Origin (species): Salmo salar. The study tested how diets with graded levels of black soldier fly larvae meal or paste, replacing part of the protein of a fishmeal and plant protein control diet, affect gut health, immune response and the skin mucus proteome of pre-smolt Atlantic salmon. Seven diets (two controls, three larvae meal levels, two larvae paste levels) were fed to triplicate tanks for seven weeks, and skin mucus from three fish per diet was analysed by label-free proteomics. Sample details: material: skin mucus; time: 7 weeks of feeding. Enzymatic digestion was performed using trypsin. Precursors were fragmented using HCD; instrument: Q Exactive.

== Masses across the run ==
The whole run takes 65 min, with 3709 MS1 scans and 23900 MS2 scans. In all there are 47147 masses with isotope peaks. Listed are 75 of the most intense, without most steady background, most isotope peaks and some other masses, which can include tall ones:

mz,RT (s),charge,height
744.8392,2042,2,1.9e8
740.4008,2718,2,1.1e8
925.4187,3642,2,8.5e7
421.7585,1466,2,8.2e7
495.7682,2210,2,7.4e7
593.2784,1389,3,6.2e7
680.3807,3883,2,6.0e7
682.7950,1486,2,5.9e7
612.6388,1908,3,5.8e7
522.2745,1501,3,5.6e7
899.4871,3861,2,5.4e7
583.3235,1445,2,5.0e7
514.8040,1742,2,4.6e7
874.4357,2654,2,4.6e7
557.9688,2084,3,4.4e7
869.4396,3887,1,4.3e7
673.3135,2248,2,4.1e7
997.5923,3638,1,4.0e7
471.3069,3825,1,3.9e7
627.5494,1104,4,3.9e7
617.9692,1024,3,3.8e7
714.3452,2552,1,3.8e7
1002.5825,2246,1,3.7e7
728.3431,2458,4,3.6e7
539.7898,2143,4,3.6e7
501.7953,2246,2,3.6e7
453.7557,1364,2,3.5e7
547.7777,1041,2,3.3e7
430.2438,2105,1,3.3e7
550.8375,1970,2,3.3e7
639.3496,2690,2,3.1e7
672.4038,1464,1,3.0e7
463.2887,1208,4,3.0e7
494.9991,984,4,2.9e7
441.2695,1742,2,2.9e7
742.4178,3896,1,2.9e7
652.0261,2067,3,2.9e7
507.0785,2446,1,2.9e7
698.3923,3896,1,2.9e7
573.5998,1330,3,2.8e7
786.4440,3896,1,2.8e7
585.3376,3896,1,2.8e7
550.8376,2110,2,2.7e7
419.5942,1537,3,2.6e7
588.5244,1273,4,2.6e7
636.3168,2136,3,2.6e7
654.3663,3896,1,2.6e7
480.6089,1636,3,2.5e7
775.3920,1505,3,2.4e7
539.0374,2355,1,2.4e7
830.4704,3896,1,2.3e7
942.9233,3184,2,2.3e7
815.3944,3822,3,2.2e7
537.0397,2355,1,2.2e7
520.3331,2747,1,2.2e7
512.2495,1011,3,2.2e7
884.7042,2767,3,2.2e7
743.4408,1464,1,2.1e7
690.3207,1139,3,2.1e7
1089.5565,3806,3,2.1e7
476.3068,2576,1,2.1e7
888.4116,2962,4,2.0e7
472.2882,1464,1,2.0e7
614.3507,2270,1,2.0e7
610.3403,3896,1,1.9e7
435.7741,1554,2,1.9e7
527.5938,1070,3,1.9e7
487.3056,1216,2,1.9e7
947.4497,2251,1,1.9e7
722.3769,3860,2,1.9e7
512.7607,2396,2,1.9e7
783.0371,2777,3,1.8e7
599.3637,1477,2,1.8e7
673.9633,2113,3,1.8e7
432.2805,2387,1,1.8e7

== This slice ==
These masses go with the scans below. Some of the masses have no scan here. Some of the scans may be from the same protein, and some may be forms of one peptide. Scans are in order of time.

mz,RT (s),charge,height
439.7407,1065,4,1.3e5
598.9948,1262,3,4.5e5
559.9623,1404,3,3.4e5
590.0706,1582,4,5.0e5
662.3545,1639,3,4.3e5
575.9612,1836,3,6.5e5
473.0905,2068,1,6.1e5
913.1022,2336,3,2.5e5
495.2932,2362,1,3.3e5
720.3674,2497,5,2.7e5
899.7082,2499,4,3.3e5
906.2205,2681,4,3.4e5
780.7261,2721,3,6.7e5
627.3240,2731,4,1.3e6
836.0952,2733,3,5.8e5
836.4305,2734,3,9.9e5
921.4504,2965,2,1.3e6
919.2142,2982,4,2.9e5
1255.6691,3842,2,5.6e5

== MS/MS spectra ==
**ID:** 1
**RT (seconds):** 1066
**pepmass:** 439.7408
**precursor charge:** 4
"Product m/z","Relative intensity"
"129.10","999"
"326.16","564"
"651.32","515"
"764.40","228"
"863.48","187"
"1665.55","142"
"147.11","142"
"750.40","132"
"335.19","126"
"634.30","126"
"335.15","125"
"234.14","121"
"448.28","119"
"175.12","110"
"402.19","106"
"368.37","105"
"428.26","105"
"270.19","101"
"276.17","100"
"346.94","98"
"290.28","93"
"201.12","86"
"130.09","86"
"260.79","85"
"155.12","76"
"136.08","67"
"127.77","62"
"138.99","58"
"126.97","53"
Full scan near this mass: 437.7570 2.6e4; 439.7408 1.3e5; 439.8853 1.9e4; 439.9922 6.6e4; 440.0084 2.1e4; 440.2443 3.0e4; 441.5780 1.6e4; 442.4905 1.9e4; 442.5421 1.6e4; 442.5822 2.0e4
Labelled peaks: 147.11 -> y1 +K | 234.14 -> y2 +S | 335.19 -> y3 +T | 448.28 -> y4 +L | 270.19 -> b2 +IR | 651.32 -> b5 +HED | 326.16 -> b5++ | 764.40 -> b6 +I | 129.10 -> y1-H2O | 130.09 -> y1-NH3 | 634.30 -> b5-NH3
Best hit: IRHEDIVMEGKLTSK
ID confidence: 99%

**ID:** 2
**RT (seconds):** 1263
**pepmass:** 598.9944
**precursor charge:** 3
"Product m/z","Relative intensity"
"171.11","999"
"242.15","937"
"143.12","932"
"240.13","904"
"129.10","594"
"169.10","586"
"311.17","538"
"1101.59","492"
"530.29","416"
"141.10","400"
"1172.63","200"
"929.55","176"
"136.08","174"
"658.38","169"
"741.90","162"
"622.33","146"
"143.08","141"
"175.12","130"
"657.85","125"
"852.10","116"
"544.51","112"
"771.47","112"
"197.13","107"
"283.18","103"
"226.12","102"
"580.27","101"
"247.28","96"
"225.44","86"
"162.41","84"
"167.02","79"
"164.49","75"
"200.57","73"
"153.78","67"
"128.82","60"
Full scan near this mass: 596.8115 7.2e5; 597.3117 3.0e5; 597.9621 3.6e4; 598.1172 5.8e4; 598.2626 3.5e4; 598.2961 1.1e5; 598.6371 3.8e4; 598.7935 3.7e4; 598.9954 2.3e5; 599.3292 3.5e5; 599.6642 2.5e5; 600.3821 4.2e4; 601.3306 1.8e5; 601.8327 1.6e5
Labelled peaks: 530.29 -> y5 | 658.38 -> y6 +K | 771.47 -> y7 +L | 929.55 -> y9 +AS | 1101.59 -> y11 +GD | 1172.63 -> y12 +A | 622.33 -> y13++ +A | 657.85 -> y14++ +A | 741.90 -> y16++ +PA | 171.11 -> b2 +AV | 242.15 -> b3 +A | 129.10 -> y1-H2O | 143.12 -> a2 | 141.10 -> internal AP-CO | 143.08 -> internal AA | 169.10 -> internal AP | 226.12 -> internal PQ | 240.13 -> internal AAP | 283.18 -> internal KGP | 311.17 -> internal AAPA
Best hit: AVAAPAAAAGDASLKGPQTK
ID confidence: 99%

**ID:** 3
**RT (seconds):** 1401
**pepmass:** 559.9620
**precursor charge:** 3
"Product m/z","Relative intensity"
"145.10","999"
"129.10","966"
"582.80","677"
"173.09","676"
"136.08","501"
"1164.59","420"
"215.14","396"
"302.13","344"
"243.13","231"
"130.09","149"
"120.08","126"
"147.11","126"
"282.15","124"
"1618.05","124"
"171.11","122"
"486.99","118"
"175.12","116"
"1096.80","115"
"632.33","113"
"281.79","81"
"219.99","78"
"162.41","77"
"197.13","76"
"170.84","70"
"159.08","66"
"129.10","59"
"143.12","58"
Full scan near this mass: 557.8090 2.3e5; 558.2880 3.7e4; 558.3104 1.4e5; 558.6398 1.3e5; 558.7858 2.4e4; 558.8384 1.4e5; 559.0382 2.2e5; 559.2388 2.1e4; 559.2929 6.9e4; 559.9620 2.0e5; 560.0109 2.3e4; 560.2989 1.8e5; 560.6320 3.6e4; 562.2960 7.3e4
Labelled peaks: 147.11 -> y1 +K | 282.15 -> y5++ | 1164.59 -> y11 | 582.80 -> y11++ | 632.33 -> y12++ +V | 173.09 -> b2 +TA | 302.13 -> b3 +E | 129.10 -> y1-H2O | 130.09 -> y1-NH3 | 145.10 -> a2 | 197.13 -> internal VP | 215.14 -> internal EI-CO | 243.13 -> internal EI
Best hit: TAEIVPTTSSKVDMAK
ID confidence: 90%

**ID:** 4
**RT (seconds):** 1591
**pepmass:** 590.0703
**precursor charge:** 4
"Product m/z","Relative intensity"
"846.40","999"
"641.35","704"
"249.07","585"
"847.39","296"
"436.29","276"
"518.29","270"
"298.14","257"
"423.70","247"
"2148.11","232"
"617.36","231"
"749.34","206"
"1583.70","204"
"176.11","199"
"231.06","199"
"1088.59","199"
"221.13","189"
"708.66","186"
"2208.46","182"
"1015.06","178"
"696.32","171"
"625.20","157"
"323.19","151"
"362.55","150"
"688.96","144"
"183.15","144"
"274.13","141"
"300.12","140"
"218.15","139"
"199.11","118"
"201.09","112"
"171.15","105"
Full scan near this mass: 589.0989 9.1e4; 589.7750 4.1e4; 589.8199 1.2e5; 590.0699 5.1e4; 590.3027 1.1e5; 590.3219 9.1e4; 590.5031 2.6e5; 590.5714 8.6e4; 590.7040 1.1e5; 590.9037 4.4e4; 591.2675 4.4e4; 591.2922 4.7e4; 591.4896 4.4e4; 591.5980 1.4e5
Labelled peaks: 218.15 -> y2 +AK | 846.40 -> y8 | 423.70 -> y8++ | 641.35 -> y12++ | 221.13 -> a2 | 298.14 -> internal PEA | 436.29 -> internal PPLK
Best hit: FTENKVKDLPPLKPEAMAEAK at M+1
ID confidence: 60%

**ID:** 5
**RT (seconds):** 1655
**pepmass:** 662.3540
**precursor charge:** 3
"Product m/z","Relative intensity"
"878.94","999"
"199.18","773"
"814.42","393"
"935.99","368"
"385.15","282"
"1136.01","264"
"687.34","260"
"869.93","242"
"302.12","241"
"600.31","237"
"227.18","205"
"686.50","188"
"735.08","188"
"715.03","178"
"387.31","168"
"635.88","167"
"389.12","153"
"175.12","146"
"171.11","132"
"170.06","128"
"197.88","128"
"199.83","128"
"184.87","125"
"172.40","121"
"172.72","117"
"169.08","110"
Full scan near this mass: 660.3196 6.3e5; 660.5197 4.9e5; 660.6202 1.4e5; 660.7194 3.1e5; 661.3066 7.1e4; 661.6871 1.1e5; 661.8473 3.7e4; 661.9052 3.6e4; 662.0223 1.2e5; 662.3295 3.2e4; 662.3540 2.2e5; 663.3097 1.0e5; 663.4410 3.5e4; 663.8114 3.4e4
Labelled peaks: 175.12 -> y1 +R | 600.31 -> y6 | 687.34 -> y7 +S | 814.42 -> y15++ | 878.94 -> y16++ +E | 227.18 -> b2 +LL | 869.93 -> y16-H2O++ | 199.18 -> a2
Best hit: LLEGEEDRLKLSPSPSGR at M+2
ID confidence: 90%

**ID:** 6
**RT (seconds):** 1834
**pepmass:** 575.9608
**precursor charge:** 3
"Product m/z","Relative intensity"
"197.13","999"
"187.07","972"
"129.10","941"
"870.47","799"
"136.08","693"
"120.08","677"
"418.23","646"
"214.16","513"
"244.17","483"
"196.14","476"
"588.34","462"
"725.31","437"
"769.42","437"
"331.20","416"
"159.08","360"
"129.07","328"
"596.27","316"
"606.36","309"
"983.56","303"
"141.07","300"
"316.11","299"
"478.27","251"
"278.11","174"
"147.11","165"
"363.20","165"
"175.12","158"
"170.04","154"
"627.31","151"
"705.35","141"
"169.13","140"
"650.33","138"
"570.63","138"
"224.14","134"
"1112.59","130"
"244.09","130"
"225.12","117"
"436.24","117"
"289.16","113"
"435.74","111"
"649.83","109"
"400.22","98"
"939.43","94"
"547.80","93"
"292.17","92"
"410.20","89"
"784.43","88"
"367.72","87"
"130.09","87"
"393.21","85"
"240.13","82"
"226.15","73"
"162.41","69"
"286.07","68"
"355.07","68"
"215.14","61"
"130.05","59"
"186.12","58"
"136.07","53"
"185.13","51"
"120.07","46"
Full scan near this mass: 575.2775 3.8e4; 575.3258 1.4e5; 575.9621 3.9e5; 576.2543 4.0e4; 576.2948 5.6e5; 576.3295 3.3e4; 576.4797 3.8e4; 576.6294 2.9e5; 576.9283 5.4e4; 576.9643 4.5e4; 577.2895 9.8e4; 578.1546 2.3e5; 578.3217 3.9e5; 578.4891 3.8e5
Labelled peaks: 147.11 -> y1 +K | 244.17 -> y2 +P | 331.20 -> y3 +S | 478.27 -> y4 +F | 606.36 -> y5 +K | 769.42 -> y6 +Y | 870.47 -> y7 +T | 435.74 -> y7++ | 983.56 -> y8 +I | 1112.59 -> y9 +E | 649.83 -> y11++ +GE | 129.10 -> y1-H2O | 130.09 -> y1-NH3 | 226.15 -> y2-H2O | 547.80 -> y9-H2O++ | 705.35 -> y12-H2O++ | 224.14 -> b2-H2O | 225.12 -> b2-NH3 | 410.20 -> b4-H2O | 596.27 -> b6-H2O | 725.31 -> b7-H2O | 939.43 -> b9-H2O | 214.16 -> a2 | 159.08 -> internal GE-CO | 187.07 -> internal GE | 197.13 -> internal IT-H2O | 215.14 -> internal IT | 244.09 -> internal GEG | 292.17 -> internal YK | 316.11 -> internal EGE | 363.20 -> internal KFS | 393.21 -> internal TYK | 120.08 -> imm F | 136.08 -> imm Y | 436.24 -> y7++ isotope | 650.33 -> y11++ isotope
Best hit: QIGEGEEITYKFSPK
ID confidence: 99%

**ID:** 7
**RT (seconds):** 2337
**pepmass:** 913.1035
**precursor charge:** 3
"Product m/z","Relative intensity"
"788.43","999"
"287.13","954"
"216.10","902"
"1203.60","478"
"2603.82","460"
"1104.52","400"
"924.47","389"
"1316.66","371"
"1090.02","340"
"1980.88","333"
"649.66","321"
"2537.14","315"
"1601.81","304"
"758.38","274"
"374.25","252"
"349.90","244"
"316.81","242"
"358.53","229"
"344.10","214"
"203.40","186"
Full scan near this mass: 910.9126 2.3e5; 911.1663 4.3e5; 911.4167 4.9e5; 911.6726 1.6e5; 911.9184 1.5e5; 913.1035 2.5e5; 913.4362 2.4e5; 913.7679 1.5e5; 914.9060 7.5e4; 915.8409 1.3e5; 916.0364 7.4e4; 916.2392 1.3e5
Labelled peaks: 374.25 -> y3 +AKR | 788.43 -> y7 | 1104.52 -> y10 +NSD | 1203.60 -> y11 +V | 924.47 -> y17++ | 216.10 -> b2 +SQ | 287.13 -> b3 +A | 1601.81 -> y15-H2O
Best hit: SQASWGTGDDITTTLVNSDGEEVAKR
ID confidence: 90%

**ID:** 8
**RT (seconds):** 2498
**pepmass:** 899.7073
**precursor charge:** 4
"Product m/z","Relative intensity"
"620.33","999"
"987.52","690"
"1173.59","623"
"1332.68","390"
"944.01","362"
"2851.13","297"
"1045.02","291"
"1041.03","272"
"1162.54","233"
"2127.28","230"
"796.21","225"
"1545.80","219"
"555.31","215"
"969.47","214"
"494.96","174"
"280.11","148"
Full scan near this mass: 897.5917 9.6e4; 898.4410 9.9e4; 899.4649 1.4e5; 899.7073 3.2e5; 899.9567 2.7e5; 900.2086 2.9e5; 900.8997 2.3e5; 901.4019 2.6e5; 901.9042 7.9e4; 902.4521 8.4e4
Labelled peaks: 620.33 -> y6 | 1332.68 -> y13 | 944.01 -> y18++ | 987.52 -> y19++ +S | 1045.02 -> y20++ +D | 1173.59 -> y23++ +SGL | 555.31 -> internal PLDTK
Best hit: VEKLADDFSLMSGLDSPLDTKPKTAESVPTTSSK at M+1
ID confidence: 60%

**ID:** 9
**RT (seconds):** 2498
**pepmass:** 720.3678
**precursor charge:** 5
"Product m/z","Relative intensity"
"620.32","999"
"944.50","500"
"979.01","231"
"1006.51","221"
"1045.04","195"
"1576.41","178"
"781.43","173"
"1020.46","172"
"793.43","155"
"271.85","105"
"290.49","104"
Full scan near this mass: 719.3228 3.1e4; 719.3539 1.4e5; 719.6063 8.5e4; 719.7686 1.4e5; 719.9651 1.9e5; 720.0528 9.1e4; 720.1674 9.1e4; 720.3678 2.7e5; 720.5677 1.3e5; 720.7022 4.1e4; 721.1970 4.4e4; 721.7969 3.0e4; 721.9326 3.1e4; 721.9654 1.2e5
Labelled peaks: 620.32 -> y6 | 1006.51 -> y10 | 781.43 -> y15++ | 1045.04 -> y20++ | 979.01 -> y19-NH3++
Best hit: VEKLADDFSLMSGLDSPLDTKPKTAESVPTTSSK at M+3
ID confidence: 60%

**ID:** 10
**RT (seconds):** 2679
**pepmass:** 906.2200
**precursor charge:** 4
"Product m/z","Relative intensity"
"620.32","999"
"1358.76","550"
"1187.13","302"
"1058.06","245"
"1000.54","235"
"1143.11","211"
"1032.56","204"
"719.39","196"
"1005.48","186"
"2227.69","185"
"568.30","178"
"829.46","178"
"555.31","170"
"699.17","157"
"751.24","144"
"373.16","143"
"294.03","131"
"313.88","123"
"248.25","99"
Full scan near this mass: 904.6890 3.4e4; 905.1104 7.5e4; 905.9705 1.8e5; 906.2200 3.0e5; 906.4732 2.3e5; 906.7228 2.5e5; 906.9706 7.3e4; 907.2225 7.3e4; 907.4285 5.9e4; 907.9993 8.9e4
Labelled peaks: 620.32 -> y6 | 719.39 -> y7 +V | 1032.56 -> y10 +AEI | 1358.76 -> y13 +PKT | 1000.54 -> y19++ | 1058.06 -> y20++ +D | 1143.11 -> y22++ +GL | 1005.48 -> b9 | 555.31 -> internal PLDTK
Best hit: VEKLADDFSLMSGLDSPLDTKPKTAEIVPTTSSK at M+1
ID confidence: 60%

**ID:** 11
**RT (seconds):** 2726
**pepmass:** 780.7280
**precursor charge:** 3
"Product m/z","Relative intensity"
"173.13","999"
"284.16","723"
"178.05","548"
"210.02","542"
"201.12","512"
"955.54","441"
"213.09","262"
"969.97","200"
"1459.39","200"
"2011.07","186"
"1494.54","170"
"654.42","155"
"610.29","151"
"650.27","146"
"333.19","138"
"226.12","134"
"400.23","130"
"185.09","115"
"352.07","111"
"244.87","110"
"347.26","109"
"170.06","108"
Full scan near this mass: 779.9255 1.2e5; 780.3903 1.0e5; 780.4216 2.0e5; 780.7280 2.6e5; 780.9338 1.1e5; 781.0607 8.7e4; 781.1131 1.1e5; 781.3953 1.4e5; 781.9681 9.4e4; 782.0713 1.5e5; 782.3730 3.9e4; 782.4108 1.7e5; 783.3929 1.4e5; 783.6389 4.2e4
Labelled peaks: 333.19 -> y2 +WK | 955.54 -> y8 | 969.97 -> y18++ | 201.12 -> b2 +TV | 284.16 -> b3-H2O | 173.13 -> a2 | 185.09 -> internal SP
Best hit: TVTVWGSDAGVSHSPPSDLLWK at M+1
ID confidence: 60%

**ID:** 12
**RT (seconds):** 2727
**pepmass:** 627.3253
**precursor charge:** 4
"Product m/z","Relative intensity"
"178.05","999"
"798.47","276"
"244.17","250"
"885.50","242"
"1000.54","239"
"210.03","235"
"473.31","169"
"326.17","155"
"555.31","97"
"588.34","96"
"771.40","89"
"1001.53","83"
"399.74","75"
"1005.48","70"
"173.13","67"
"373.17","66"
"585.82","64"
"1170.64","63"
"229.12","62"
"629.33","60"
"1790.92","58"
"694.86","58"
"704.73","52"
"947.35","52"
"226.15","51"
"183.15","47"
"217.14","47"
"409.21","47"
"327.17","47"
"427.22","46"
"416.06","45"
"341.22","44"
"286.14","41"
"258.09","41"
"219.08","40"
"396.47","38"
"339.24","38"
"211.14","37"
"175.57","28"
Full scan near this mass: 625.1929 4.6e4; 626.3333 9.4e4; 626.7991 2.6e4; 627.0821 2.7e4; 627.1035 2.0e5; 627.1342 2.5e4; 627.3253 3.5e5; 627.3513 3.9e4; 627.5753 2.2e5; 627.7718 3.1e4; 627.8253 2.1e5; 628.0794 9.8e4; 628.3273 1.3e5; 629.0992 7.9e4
Labelled peaks: 244.17 -> y2 +PK | 473.31 -> y4 +TK | 588.34 -> y5 +D | 798.47 -> y7 +PL | 399.74 -> y7++ | 885.50 -> y8 +S | 1000.54 -> y9 +D | 1170.64 -> y11 +GL | 585.82 -> y11++ | 629.33 -> y12++ +S | 694.86 -> y13++ +M | 229.12 -> b2 +VE | 771.40 -> b7 | 1005.48 -> b9 +FS | 226.15 -> y2-H2O | 183.15 -> internal PL-CO | 211.14 -> internal PL | 219.08 -> internal MS | 286.14 -> internal GLD | 326.17 -> internal PLD | 373.17 -> internal SGLD | 427.22 -> internal PLDT | 555.31 -> internal PLDTK
Best hit: VEKLADDFSLMSGLDSPLDTKPK
ID confidence: 99%

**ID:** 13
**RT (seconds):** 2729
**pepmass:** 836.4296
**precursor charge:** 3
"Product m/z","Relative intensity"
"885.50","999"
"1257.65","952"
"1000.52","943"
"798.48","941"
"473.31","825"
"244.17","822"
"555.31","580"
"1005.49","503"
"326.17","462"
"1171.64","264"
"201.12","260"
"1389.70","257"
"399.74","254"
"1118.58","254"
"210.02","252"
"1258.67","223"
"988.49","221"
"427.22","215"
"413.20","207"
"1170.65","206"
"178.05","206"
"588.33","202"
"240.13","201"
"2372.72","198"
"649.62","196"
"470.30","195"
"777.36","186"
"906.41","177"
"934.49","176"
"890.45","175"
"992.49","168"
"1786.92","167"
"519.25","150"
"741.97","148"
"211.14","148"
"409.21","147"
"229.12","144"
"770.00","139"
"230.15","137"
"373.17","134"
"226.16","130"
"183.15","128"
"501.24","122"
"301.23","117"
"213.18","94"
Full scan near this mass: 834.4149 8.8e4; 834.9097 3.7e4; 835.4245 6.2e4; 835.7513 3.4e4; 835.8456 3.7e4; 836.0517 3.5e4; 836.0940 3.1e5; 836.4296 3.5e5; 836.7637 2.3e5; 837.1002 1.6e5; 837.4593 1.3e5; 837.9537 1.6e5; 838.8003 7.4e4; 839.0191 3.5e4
Labelled peaks: 244.17 -> y2 +PK | 473.31 -> y4 +TK | 588.33 -> y5 +D | 798.48 -> y7 +PL | 399.74 -> y7++ | 885.50 -> y8 +S | 1000.52 -> y9 +D | 1170.65 -> y11 +GL | 1257.65 -> y12 +S | 229.12 -> b2 +VE | 470.30 -> b4 +KL | 1005.49 -> b9 | 1118.58 -> b10 +L | 226.16 -> y2-H2O | 201.12 -> a2 | 183.15 -> internal PL-CO | 211.14 -> internal PL | 230.15 -> internal TK | 373.17 -> internal SGLD | 413.20 -> internal LDSP | 427.22 -> internal PLDT | 555.31 -> internal PLDTK | 1171.64 -> y11 isotope
Best hit: VEKLADDFSLMSGLDSPLDTKPK at M+1
ID confidence: 99%

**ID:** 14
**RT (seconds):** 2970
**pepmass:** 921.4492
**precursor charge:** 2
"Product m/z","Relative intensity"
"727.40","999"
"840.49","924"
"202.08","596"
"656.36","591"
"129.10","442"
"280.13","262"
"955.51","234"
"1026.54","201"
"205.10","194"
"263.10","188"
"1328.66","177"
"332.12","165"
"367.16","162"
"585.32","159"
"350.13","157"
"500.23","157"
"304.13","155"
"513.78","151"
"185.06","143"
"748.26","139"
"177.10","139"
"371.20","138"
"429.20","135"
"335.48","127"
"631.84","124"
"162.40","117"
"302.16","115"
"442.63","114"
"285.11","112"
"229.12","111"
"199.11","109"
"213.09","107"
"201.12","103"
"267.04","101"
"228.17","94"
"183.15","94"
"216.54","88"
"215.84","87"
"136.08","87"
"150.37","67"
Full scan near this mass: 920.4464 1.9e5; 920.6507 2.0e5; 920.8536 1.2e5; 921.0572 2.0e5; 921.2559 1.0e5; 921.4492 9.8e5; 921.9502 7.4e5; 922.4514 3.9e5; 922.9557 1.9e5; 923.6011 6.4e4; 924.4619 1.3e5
Labelled peaks: 280.13 -> y2 +NF | 367.16 -> y3 +S | 228.17 -> b2 +KV | 585.32 -> b5 +EDL | 656.36 -> b6 +A | 727.40 -> b7 +A | 840.49 -> b8 +I | 955.51 -> b9 +D | 1026.54 -> b10 +A | 513.78 -> b10++ | 1328.66 -> b14 | 263.10 -> y2-NH3 | 350.13 -> y3-NH3 | 177.10 -> internal GF-CO | 201.12 -> internal VE-CO | 202.08 -> internal SN | 205.10 -> internal GF | 229.12 -> internal VE | 371.20 -> internal DLAA | 429.20 -> internal EDLA
Best hit: KVEDLAAIDASSAGFSNF
ID confidence: 99%

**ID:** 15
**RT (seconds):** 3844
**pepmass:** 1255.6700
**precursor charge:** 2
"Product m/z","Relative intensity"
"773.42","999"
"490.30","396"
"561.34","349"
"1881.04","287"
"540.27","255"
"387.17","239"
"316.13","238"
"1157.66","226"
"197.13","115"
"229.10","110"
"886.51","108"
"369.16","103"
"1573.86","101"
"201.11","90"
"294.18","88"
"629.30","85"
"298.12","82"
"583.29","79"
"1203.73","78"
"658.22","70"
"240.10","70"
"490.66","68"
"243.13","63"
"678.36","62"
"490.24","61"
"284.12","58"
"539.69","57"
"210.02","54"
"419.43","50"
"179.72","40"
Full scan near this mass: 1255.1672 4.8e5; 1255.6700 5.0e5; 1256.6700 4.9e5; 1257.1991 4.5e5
Labelled peaks: 294.18 -> y2 +FK | 490.30 -> y4 +PV | 561.34 -> y5 +A | 773.42 -> y7 +PD | 886.51 -> y8 +L | 1157.66 -> y11 +GTL | 1881.04 -> y18 | 243.13 -> b2 +LE | 629.30 -> b6 | 197.13 -> internal PV | 201.11 -> internal PM-CO | 229.10 -> internal PM | 284.12 -> internal PDA | 298.12 -> internal PMS-H2O | 316.13 -> internal PMS | 387.17 -> internal PMSA | 540.27 -> internal PVLDD | 583.29 -> internal PMSAPV
Best hit: LEPMSAPVLDDLAGTLLPDAPVFK at M+1
ID confidence: 90%

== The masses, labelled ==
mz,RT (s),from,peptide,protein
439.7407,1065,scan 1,IRHEDIVMEGKLTSK,cast
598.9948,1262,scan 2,AVAAPAAAAGDASLKGPQTK,cast
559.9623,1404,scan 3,TAEIVPTTSSKVDMAK,cast
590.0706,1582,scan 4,FTENKVKDLPPLKPEAMAEAK at M+1 (uncertain),"cast, if the peptide is right"
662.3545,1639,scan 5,LLEGEEDRLKLSPSPSGR at M+2,lmnb2
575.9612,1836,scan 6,QIGEGEEITYKFSPK,lmnb2
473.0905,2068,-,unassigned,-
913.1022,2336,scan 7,SQASWGTGDDITTTLVNSDGEEVAKR,lmnb2
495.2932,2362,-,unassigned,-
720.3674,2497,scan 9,VEKLADDFSLMSGLDSPLDTKPKTAESVPTTSSK at M+3 (uncertain),"cast, if the peptide is right"
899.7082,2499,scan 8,VEKLADDFSLMSGLDSPLDTKPKTAESVPTTSSK at M+1 (uncertain),"cast, if the peptide is right"
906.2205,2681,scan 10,VEKLADDFSLMSGLDSPLDTKPKTAEIVPTTSSK at M+1 (uncertain),"cast, if the peptide is right"
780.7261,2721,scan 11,TVTVWGSDAGVSHSPPSDLLWK at M+1 (uncertain),"lmnb2, if the peptide is right"
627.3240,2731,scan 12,VEKLADDFSLMSGLDSPLDTKPK,cast
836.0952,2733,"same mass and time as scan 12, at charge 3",VEKLADDFSLMSGLDSPLDTKPK,cast
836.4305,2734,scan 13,VEKLADDFSLMSGLDSPLDTKPK at M+1,cast
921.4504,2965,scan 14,KVEDLAAIDASSAGFSNF,cast
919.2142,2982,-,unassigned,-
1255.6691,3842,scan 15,LEPMSAPVLDDLAGTLLPDAPVFK at M+1,cast

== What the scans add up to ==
- Scans 1, 2, 3, 12, 13, 14 and 15: 6 peptides of Calpastatin (cast, A0ABM3DQ87). These scans cover residues 477-514, 547-569, 1002-1017, 1149-1163 and 1248-1271 of its 1318 residues. Scans 4, 8, 9 and 10 may belong here too.
- Scans 5, 6 and 7: 3 peptides of Lamin-B2 (lmnb2, A0A1S3KKC7). These scans cover residues 374-391, 469-483 and 513-538 of its 574 residues. Scan 11 may belong here too.